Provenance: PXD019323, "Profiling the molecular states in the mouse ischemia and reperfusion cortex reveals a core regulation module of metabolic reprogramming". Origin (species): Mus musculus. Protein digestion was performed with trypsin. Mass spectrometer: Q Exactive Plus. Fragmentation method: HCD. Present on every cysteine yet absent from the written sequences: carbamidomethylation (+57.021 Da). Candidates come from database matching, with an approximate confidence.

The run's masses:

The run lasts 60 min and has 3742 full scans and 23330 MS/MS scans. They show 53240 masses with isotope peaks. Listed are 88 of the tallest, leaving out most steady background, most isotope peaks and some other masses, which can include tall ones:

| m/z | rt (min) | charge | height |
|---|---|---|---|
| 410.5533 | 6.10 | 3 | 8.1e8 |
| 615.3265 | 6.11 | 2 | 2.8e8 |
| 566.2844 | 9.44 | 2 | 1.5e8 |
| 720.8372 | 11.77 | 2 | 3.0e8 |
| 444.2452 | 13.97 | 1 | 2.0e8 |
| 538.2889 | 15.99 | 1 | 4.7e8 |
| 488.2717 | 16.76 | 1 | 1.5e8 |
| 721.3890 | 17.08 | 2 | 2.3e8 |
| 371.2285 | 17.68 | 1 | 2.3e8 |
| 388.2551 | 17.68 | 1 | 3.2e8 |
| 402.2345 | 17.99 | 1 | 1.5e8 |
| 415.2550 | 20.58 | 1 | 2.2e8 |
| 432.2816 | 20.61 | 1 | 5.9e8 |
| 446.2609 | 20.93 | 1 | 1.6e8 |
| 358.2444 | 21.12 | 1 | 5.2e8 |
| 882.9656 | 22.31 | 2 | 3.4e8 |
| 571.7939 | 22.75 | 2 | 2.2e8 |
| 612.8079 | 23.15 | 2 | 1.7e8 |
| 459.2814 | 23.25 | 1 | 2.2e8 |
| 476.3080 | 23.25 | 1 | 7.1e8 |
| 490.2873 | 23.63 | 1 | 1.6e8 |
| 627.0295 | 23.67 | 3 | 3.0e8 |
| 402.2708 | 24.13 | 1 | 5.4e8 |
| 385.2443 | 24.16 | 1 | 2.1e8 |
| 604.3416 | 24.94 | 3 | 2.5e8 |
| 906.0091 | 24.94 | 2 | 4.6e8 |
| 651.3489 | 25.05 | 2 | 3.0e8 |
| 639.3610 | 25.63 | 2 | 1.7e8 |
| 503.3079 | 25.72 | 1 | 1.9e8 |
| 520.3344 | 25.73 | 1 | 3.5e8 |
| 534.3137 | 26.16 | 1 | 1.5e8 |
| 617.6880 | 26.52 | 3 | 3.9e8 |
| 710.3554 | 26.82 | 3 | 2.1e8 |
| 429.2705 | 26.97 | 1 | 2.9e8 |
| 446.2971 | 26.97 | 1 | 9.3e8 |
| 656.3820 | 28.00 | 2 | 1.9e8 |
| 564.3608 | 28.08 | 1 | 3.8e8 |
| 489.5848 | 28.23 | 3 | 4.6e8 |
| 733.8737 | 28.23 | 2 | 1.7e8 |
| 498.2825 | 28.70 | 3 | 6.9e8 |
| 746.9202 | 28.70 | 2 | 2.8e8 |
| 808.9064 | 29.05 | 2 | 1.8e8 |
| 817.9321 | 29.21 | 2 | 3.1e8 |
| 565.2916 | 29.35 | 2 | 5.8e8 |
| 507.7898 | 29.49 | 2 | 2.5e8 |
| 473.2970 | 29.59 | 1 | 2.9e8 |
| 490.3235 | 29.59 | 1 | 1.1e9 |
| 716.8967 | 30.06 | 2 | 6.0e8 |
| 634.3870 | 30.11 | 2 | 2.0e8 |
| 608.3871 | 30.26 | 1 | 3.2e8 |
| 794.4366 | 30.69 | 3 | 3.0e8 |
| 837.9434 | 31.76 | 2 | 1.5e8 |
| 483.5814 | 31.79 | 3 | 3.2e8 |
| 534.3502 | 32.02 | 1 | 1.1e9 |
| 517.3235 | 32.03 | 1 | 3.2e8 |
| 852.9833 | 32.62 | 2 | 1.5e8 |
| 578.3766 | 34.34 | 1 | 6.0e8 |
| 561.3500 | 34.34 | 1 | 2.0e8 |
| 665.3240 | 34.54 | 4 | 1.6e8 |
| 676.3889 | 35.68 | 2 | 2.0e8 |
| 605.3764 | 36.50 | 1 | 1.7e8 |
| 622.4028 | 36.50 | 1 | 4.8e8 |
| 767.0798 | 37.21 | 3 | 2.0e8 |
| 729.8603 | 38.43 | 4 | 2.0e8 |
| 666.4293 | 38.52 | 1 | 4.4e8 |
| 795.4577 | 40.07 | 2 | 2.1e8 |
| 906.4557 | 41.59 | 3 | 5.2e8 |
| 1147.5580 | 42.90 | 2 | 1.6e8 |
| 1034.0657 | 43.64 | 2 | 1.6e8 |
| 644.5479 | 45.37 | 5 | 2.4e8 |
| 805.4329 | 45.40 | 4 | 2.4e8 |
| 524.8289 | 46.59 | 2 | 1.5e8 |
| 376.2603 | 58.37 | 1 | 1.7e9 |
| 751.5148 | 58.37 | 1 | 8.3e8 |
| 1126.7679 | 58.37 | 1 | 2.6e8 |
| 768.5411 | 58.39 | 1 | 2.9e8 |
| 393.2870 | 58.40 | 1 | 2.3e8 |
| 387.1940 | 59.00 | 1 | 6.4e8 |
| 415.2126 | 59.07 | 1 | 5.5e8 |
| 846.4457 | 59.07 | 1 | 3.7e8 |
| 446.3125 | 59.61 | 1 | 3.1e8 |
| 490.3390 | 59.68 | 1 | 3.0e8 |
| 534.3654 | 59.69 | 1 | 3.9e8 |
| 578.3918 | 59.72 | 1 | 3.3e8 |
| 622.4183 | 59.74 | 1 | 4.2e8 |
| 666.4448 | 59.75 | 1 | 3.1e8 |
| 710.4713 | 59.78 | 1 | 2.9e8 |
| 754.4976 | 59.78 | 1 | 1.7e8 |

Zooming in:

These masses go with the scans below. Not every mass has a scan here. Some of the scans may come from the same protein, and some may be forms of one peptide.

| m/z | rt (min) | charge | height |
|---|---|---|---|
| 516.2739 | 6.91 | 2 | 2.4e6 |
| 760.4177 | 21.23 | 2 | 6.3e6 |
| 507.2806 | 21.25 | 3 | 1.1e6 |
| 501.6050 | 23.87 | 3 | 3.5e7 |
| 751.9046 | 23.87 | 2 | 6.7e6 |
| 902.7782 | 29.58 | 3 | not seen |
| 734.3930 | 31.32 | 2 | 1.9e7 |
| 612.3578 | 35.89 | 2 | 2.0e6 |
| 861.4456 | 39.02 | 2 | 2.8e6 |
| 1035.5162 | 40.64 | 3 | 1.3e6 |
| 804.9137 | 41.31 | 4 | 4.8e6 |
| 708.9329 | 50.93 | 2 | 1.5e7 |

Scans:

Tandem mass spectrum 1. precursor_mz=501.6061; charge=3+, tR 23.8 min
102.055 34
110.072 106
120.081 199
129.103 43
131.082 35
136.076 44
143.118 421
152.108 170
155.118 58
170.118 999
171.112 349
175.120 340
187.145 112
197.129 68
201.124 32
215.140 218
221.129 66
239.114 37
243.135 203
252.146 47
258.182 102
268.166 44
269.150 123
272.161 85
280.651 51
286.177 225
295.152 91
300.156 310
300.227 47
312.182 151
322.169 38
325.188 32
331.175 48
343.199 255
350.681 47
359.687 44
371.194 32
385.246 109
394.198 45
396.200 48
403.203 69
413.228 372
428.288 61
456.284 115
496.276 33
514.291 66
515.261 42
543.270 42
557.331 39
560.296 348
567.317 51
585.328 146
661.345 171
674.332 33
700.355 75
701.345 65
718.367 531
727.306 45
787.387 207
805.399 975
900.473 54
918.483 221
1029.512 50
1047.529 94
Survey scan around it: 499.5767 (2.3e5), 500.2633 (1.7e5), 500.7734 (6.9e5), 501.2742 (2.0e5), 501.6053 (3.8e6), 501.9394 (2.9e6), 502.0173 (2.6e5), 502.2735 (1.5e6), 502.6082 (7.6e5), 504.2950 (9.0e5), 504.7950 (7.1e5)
Ion assignments: y1 +R = 175.120, y2 +H = 312.182, y3 +T = 413.228, y4 +F = 560.296, y4^2 = 280.651, y5 +T = 661.345, y5^2 = 331.175, y6 +G = 718.367, y6^2 = 359.687, y7 +S = 805.399, y7^2 = 403.203, y8 +I = 918.483, y9 +E = 1047.529, b2 +AK(+86.04) = 286.177, b3 +G = 343.199, b4 +L = 456.284, b5 +E = 585.328, y2-NH3 = 295.152, y3-NH3 = 396.200, y4-NH3 = 543.270, y5-H2O^2 = 322.169, y6-H2O = 700.355, y6-NH3 = 701.345, y6-H2O^2 = 350.681, y7-H2O = 787.387, y7-H2O^2 = 394.198, y8-H2O = 900.473, y9-H2O = 1029.512, y9-H2O^2 = 515.261, b2-H2O = 268.166, b2-NH3 = 269.150, b3-H2O = 325.188, b5-H2O = 567.317, a2 = 258.182, a4 = 428.288, a5 = 557.331, int GL-CO = 143.118, int GL = 171.112, int IS = 201.124, int LE-CO = 215.140, int TH = 239.114, int LE = 243.135, int K(+86.04)G = 272.161, int GLE = 300.156, int K(+86.04)GL = 385.246, int K(+86.04)GLE = 514.291, imm. E = 102.055, imm. H = 110.072, imm. F = 120.081
Suggested sequence: AK(+86.04)GLEISGTFTHR
Confidence: 90%

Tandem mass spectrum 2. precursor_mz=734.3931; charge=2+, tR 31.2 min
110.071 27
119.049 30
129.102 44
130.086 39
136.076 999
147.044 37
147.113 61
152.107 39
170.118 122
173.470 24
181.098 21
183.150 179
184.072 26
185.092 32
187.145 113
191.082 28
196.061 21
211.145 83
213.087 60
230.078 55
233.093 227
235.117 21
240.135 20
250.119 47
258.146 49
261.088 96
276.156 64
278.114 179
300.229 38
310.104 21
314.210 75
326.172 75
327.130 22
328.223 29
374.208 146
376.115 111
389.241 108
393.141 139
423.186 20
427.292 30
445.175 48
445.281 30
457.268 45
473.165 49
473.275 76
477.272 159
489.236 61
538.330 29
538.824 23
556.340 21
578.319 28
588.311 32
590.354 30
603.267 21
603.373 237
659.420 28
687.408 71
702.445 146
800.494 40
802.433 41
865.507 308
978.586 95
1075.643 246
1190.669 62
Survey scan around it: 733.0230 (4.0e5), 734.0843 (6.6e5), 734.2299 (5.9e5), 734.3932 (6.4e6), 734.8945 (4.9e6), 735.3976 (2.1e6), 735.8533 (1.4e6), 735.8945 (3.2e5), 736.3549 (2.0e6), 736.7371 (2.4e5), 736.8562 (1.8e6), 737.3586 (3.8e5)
Ion assignments: y1 +K = 147.113, y2 +E = 276.156, y3 +L = 389.241, y4 +K(+86.04) = 603.373, y5 +V = 702.445, y6 +Y = 865.507, y7 +I = 978.586, y8 +P = 1075.643, y8^2 = 538.330, y9 +D = 1190.669, b2 +YN = 278.114, b3 +D = 393.141, y1-H2O = 129.102, y1-NH3 = 130.086, y2-H2O = 258.146, b2-NH3 = 261.088, b3-NH3 = 376.115, b4-NH3 = 473.165, a2 = 250.119, int PI-CO = 183.150, int DP-CO = 185.092, int PI = 211.145, int DP = 213.087, int ND = 230.078, int K(+86.04)L-CO = 300.229, int VK(+86.04) = 314.210, int DPI = 326.172, int NDP = 327.130, int K(+86.04)L = 328.223, int PIY = 374.208, int VK(+86.04)L = 427.292, int K(+86.04)LE = 457.268, int PIYV = 473.275, int YVK(+86.04) = 477.272, int DPIY = 489.236, int IYVK(+86.04) = 590.354, int PIYVK(+86.04) = 687.408, int PIYVK(+86.04)L = 800.494, imm. Y = 136.076
Suggested sequence: YNDPIYVK(+86.04)LEK
Confidence: 90%

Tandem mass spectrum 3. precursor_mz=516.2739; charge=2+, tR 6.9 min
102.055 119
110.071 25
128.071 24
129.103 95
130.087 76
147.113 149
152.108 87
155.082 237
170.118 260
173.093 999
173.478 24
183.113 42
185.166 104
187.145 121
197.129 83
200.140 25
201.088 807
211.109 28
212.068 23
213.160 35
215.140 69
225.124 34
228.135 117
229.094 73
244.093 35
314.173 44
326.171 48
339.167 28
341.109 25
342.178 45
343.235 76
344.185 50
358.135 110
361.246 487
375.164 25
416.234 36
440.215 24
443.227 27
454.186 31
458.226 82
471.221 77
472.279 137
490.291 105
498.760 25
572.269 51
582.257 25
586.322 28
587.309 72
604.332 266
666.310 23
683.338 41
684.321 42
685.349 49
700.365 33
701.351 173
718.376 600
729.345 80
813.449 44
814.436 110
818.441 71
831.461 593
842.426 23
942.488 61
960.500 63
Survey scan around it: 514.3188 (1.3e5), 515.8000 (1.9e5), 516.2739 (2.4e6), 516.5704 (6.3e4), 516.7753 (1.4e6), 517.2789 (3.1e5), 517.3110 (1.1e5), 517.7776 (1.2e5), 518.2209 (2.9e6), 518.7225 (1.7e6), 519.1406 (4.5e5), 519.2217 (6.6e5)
Ion assignments: y1 +K = 147.113, y2 +K(+86.04) = 361.246, y3 +E = 490.291, y4 +N = 604.332, y5 +N = 718.376, y6 +L = 831.461, y6^2 = 416.234, y7 +E = 960.500, b2 +AE = 201.088, b3 +L = 314.173, y1-H2O = 129.103, y1-NH3 = 130.087, y2-H2O = 343.235, y3-H2O = 472.279, y4-H2O = 586.322, y4-NH3 = 587.309, y5-H2O = 700.365, y5-NH3 = 701.351, y6-H2O = 813.449, y6-NH3 = 814.436, y7-H2O = 942.488, a2 = 173.093, int LN-CO = 200.140, int LN = 228.135, int NN = 229.094, int NE = 244.093, int EK(+86.04)-H2O = 326.171, int LNN = 342.178, int EK(+86.04) = 344.185, int NNE = 358.135, int NEK(+86.04)-H2O = 440.215, int NEK(+86.04) = 458.226, int ELNN = 471.221, int NNEK(+86.04) = 572.269, imm. E = 102.055
Suggested sequence: AELNNEK(+86.04)K
Confidence: 90%

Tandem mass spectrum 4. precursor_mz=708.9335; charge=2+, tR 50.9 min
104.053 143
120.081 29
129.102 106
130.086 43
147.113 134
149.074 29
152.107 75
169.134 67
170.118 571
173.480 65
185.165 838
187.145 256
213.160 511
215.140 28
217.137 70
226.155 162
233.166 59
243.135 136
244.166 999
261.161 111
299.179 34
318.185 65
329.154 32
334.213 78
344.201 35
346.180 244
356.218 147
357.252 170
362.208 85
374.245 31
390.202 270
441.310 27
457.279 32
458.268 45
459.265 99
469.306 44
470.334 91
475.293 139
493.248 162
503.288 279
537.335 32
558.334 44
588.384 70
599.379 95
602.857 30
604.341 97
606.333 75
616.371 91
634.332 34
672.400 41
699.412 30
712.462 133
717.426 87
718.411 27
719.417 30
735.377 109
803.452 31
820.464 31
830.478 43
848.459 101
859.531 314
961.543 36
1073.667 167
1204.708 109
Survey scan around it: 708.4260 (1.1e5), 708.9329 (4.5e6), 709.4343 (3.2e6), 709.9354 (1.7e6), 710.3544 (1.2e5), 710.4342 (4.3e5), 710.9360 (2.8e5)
Ion assignments: y1 +K = 147.113, y2 +P = 244.166, y3 +L = 357.252, y4 +L = 470.334, y5 +E = 599.379, y6 +L = 712.462, y7 +F = 859.531, y8 +K(+86.04) = 1073.667, y8^2 = 537.335, y9 +M = 1204.708, y9^2 = 602.857, b2 +VL = 213.160, b3 +M = 344.201, b4 +K(+86.04) = 558.334, y1-H2O = 129.102, y1-NH3 = 130.086, y2-H2O = 226.155, a2 = 185.165, int LE-CO = 215.140, int FL-CO = 233.166, int LE = 243.135, int FL = 261.161, int MK(+86.04)-CO = 318.185, int K(+86.04)F-CO = 334.213, int MK(+86.04) = 346.180, int LEL = 356.218, int K(+86.04)F = 362.208, int FLE = 390.202, int LMK(+86.04) = 459.265, int LELL = 469.306, int K(+86.04)FL = 475.293, int MK(+86.04)F = 493.248, int FLEL = 503.288, int LMK(+86.04)F = 606.333, imm. M = 104.053, imm. F = 120.081
Suggested sequence: VLMK(+86.04)FLELLPK
Confidence: 90%

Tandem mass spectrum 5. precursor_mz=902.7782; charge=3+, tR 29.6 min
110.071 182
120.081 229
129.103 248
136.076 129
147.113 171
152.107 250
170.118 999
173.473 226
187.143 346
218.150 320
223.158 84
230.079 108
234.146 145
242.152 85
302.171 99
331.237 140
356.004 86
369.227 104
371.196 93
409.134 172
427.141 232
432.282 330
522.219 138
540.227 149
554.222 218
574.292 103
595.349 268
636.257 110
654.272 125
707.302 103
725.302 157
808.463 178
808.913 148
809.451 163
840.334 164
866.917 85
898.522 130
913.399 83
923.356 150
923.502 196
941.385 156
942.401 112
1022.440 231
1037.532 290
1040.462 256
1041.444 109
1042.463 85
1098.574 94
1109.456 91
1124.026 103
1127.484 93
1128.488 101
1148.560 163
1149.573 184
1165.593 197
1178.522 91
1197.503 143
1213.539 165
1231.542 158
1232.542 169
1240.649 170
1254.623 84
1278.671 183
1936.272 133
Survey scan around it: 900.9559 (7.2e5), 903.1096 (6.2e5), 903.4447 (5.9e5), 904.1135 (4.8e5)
Ion assignments: y1 +K = 147.113, y2 +A = 218.150, y3 +I = 331.237, y4 +T = 432.282, y5 +Y = 595.349, y7 +NV = 808.463, y9 +NN(+0.98) = 1037.532, y10 +Q = 1165.593, y11 +L = 1278.671, b3 +ECH = 427.141, b4 +L = 540.227, b5 +N = 654.272, b6 +A = 725.302, b7 +D = 840.334, b8 +T = 941.385, b9 +V = 1040.462, b10 +S = 1127.484, y1-H2O = 129.103, y10-NH3 = 1148.560, y10-H2O^2 = 574.292, b3-H2O = 409.134, b4-H2O = 522.219, b5-H2O = 636.257, b6-H2O = 707.302, b9-H2O = 1022.440, b11-NH3 = 1197.503, int NN(+0.98) = 230.079, int LQ = 242.152, int SK(+86.04) = 302.171, imm. H = 110.071, imm. Y = 136.076, b10+i = 1128.488, y10-NH3+i = 1149.573
Suggested sequence: ECHLNADTVSSK(+86.04)LQNN(+0.98)NVYTIAK
Confidence: 65%
Competing matches: ECHLNADTVSSK(+86.04)LQNNN(+0.98)VYTIAK (15%); ECHLNADTVSSK(+86.04)LQN(+0.98)NNVYTIAK (5%)

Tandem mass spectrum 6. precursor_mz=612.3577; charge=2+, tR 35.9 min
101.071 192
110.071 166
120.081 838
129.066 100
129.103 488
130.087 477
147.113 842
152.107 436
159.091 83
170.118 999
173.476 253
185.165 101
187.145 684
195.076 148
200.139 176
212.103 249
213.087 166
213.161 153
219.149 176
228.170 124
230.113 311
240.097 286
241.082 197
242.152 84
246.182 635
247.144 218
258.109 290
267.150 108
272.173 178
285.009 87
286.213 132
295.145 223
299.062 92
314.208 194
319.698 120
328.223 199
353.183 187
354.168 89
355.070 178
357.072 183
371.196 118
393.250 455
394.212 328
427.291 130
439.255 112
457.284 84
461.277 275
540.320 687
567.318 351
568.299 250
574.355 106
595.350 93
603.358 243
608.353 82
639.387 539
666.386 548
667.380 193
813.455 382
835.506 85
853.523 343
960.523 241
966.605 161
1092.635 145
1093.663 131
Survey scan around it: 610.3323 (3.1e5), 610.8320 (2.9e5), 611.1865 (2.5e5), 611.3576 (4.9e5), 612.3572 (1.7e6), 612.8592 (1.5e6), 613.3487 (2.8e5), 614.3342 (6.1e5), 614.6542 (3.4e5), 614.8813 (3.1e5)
Ion assignments: y1 +K = 147.113, y2 +V = 246.182, y3 +F = 393.250, y4 +F = 540.320, y5 +V = 639.387, y6 +K(+86.04) = 853.523, y7 +I = 966.605, b2 +QE = 258.109, b3 +I = 371.196, y1-H2O = 129.103, y1-NH3 = 130.087, y2-H2O = 228.170, b2-H2O = 240.097, b2-NH3 = 241.082, b3-H2O = 353.183, b3-NH3 = 354.168, b4-H2O = 567.318, b4-NH3 = 568.299, b5-H2O = 666.386, b6-H2O = 813.455, b7-H2O = 960.523, a1 = 101.071, a2 = 230.113, precursor-H2O^2 = 603.358, int VF-CO = 219.149, int VF = 247.144, int FF-CO = 267.150, int K(+86.04)V-CO = 286.213, int FF = 295.145, int K(+86.04)V = 314.208, int IK(+86.04) = 328.223, int VFF = 394.212, int IK(+86.04)V = 427.291, int K(+86.04)VF = 461.277, imm. F = 120.081
Suggested sequence: QEIK(+86.04)VFFVK
Confidence: 90%

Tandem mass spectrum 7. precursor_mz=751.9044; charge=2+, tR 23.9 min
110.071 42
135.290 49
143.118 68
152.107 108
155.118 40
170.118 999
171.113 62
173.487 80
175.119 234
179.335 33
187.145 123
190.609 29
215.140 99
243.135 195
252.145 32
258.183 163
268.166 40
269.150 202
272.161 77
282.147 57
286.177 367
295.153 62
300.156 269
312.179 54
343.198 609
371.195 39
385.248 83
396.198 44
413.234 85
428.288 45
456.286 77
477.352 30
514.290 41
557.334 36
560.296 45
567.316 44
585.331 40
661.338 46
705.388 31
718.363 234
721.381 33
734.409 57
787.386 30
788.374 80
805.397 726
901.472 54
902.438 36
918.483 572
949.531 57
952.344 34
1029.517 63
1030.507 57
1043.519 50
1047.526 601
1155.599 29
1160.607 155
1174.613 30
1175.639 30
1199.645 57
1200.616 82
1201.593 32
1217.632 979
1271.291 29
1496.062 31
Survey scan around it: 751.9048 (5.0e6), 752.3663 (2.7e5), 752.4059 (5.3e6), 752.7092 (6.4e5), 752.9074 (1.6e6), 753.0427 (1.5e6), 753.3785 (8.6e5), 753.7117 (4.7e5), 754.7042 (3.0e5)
Same neutral mass as scan 1, at another charge and at about the same time. Recurring here: scan 1's y1, y2, y4, y5, y6, y7, y8 and y9.
Ion assignments: y1 +R = 175.119, y2 +H = 312.179, y4 +FT = 560.296, y5 +T = 661.338, y6 +G = 718.363, y7 +S = 805.397, y8 +I = 918.483, y9 +E = 1047.526, y10 +L = 1160.607, y11 +G = 1217.632, b2 +AK(+86.04) = 286.177, b3 +G = 343.198, b4 +L = 456.286, b5 +E = 585.331, y2-NH3 = 295.153, y3-NH3 = 396.198, y7-H2O = 787.386, y7-NH3 = 788.374, y9-H2O = 1029.517, y9-NH3 = 1030.507, y11-NH3 = 1200.616, b2-H2O = 268.166, b2-NH3 = 269.150, b5-H2O = 567.316, b11-NH3 = 1174.613, a2 = 258.183, a4 = 428.288, a5 = 557.334, int GL-CO = 143.118, int GL = 171.113, int LE-CO = 215.140, int LE = 243.135, int K(+86.04)G = 272.161, int GLE-H2O = 282.147, int GLE = 300.156, int K(+86.04)GL = 385.248, int K(+86.04)GLE = 514.290, imm. H = 110.071
Suggested sequence: AK(+86.04)GLEISGTFTHR
Confidence: 90%

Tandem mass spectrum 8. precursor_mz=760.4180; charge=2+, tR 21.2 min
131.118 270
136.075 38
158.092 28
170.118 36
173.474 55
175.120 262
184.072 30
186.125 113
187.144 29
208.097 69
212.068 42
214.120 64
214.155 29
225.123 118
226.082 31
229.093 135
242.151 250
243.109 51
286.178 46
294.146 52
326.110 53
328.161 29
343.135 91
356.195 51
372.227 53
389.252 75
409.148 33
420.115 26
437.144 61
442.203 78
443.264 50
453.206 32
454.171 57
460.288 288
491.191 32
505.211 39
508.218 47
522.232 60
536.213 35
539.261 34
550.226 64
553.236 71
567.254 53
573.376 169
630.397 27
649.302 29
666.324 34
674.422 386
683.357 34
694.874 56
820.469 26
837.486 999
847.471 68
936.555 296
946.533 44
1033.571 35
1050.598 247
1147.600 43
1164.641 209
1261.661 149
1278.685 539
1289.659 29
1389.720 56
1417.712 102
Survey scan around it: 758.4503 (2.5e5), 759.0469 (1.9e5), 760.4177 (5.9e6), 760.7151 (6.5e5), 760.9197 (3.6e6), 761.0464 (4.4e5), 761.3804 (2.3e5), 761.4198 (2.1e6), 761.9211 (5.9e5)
Ion assignments: y1 +R = 175.120, y2 +K(+86.04) = 389.252, y3 +A = 460.288, y4 +I = 573.376, y5 +T = 674.422, y6 +Y = 837.486, y7 +V = 936.555, y8 +N = 1050.598, y9 +N = 1164.641, y10 +N = 1278.685, b2 +LQ = 242.151, b3 +N = 356.195, y1-NH3 = 158.092, y2-NH3 = 372.227, y3-NH3 = 443.264, y8-NH3 = 1033.571, y10-NH3 = 1261.661, y11-NH3 = 1389.720, y11-H2O^2 = 694.874, b2-NH3 = 225.123, b5-NH3 = 567.254, b6-NH3 = 666.324, a2 = 214.155, int NV-CO = 186.125, int NV = 214.120, int NN = 229.093, int QN = 243.109, int AK(+86.04) = 286.178, int NNV = 328.161, int NNN = 343.135, int NNNV = 442.203, imm. Y = 136.075
Suggested sequence: LQNNNVYTIAK(+86.04)R
Confidence: 90%

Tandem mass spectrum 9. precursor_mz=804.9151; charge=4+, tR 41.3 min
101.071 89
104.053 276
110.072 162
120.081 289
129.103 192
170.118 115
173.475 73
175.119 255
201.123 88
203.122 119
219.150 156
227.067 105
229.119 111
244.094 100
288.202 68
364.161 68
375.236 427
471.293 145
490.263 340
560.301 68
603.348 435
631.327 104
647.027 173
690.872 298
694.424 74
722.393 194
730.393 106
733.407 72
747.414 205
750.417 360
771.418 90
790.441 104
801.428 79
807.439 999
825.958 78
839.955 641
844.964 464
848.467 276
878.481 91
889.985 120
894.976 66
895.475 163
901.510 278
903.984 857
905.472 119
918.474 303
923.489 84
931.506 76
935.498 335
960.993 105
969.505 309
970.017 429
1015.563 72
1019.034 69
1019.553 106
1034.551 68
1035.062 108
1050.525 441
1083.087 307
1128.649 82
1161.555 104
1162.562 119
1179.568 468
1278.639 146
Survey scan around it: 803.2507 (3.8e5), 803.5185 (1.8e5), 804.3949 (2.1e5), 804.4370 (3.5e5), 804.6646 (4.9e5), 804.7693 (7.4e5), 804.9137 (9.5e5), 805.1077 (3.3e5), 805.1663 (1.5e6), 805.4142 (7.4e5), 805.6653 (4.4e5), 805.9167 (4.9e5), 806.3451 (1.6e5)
Ion assignments: y1 +R = 175.119, y2 +L = 288.202, y3 +S = 375.236, y4 +D = 490.263, y5 +L = 603.348, y6 +F = 750.417, y7 +G = 807.439, y8 +Q = 935.498, y9 +D = 1050.525, y10 +E = 1179.568, y11 +V = 1278.639, b5 = 471.293, b6 +C = 631.327, b7 +V = 730.393, b8 +A = 801.428, b9 +K(+86.04) = 1015.563, b10 +L = 1128.649, b12^2 +HD = 690.872, b13^2 +I = 747.414, b15^2 +NA = 839.955, b15^3 = 560.301, b16^2 +Q = 903.984, b17^2 +M = 969.505, b18^2 +V = 1019.034, y8-NH3 = 918.474, y10-H2O = 1161.555, b16-H2O^2 = 894.976, b16-NH3^2 = 895.475, b17-NH3^2 = 960.993, int SL = 201.123, int DI = 229.119, int DQ = 244.094, imm. Q = 101.071, imm. M = 104.053, imm. H = 110.072, imm. F = 120.081, y10-H2O+i = 1162.562
Suggested sequence: KTAAVCVAK(+86.04)LHDINAQMVEDQGFLDSLR via the M+1 peak
Confidence: 90%

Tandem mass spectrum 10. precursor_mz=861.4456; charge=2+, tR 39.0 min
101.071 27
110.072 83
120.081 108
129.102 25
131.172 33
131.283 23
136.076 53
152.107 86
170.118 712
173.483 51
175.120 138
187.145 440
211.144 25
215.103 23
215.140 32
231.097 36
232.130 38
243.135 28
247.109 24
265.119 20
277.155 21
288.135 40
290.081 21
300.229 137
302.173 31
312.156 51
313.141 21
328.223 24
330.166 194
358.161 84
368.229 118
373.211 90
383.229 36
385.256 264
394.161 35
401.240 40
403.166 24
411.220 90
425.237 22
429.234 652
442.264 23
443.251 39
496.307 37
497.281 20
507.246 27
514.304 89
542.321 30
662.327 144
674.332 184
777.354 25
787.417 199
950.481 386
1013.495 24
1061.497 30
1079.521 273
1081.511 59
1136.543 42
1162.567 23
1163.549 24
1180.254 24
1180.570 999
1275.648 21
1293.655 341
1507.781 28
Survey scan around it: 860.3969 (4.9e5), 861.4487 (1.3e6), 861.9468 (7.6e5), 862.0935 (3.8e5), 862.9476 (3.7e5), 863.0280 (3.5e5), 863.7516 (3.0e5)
Ion assignments: y1 +R = 175.120, y3 +PL = 385.256, y4 +E = 514.304, y5 +C = 674.332, y6 +L = 787.417, y7 +Y = 950.481, y8 +E = 1079.521, y9 +T = 1180.570, y10 +I = 1293.655, y11 +K(+86.04) = 1507.781, b2 +VD = 215.103, b3 +K(+86.04) = 429.234, b4 +I = 542.321, y3-NH3 = 368.229, y9-H2O = 1162.567, y9-NH3 = 1163.549, y10-H2O = 1275.648, b3-H2O = 411.220, a3 = 401.240, int IT-CO = 187.145, int PL = 211.144, int IT = 215.140, int TE = 231.097, int YL = 277.155, int CE = 290.081, int K(+86.04)I-CO = 300.229, int DK(+86.04)-CO = 302.173, int K(+86.04)I = 328.223, int DK(+86.04) = 330.166, int TEY = 394.161, int LCE = 403.166, int DK(+86.04)I = 443.251, int ITEY = 507.246, imm. Y = 136.076
Suggested sequence: VDK(+86.04)ITEYLCEPLR
Confidence: 90%

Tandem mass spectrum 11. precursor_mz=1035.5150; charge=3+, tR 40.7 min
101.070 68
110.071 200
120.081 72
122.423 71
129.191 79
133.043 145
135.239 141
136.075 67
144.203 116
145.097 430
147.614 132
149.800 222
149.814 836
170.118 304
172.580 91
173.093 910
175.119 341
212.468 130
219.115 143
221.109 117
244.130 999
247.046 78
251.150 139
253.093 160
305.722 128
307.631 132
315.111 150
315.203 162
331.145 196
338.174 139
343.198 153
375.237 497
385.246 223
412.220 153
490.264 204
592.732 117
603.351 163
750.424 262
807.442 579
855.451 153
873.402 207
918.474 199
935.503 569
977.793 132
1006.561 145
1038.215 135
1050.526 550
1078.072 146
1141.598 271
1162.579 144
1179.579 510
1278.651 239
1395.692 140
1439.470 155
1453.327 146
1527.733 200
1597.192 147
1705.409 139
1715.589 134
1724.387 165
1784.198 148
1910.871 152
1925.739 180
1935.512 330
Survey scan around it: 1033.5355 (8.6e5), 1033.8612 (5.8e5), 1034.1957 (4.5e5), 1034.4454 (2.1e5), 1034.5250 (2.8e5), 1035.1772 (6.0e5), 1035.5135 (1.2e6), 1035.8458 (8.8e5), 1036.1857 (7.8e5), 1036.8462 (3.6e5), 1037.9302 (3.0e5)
Ion assignments: y1 +R = 175.119, y3 +SL = 375.237, y4 +D = 490.264, y5 +L = 603.351, y6 +F = 750.424, y7 +G = 807.442, y8 +Q = 935.503, y9 +D = 1050.526, y10 +E = 1179.579, y11 +V = 1278.651, b2 +TA = 173.093, b3 +A = 244.130, b4 +V = 343.198, y8-NH3 = 918.474, a2 = 145.097, a4 = 315.203, int LH = 251.150, int HD = 253.093, int AVC = 331.145, int VAK(+86.04) = 385.246, imm. Q = 101.070, imm. H = 110.071, imm. F = 120.081, imm. C(cam) = 133.043
Suggested sequence: TAAVCVAK(+86.04)LHDINAQM(+15.99)VEDQGFLDSLR via the M+1 peak
Confidence: 85%
Competing matches: another sequence or form (15%)

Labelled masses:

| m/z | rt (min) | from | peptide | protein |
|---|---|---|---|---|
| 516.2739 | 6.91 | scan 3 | AELNNEK(+86.04)K | Ap2b1 |
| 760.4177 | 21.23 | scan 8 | LQNNNVYTIAK(+86.04)R | Ap2b1 |
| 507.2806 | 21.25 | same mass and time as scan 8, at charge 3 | LQNNNVYTIAK(+86.04)R | Ap2b1 |
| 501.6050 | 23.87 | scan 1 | AK(+86.04)GLEISGTFTHR | Ap2b1 |
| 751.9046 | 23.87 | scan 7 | AK(+86.04)GLEISGTFTHR | Ap2b1 |
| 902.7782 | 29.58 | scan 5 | ECHLNADTVSSK(+86.04)LQNN(+0.98)NVYTIAK (uncertain) | Ap2b1 |
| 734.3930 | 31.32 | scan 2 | YNDPIYVK(+86.04)LEK | Ap2b1 (or a close relative) |
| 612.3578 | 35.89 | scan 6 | QEIK(+86.04)VFFVK | Ap2b1 |
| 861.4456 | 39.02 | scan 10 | VDK(+86.04)ITEYLCEPLR | Ap2b1 (or a close relative) |
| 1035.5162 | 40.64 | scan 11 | TAAVCVAK(+86.04)LHDINAQM(+15.99)VEDQGFLDSLR via the M+1 peak | Ap2b1 |
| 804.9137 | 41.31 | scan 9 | KTAAVCVAK(+86.04)LHDINAQMVEDQGFLDSLR via the M+1 peak | Ap2b1 |
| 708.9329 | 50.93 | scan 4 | VLMK(+86.04)FLELLPK | Ap2b1 |

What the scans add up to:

- Scans 1, 2, 3, 4, 5, 6, 7, 8, 9, 10 and 11: 10 peptides of AP-2 complex subunit beta (Ap2b1, Q9DBG3). These scans cover residues 20-27, 115-127, 139-166, 262-272, 319-338, 720-732 and 856-879 of its 937 residues. 2 of the peptides could also come from a close relative.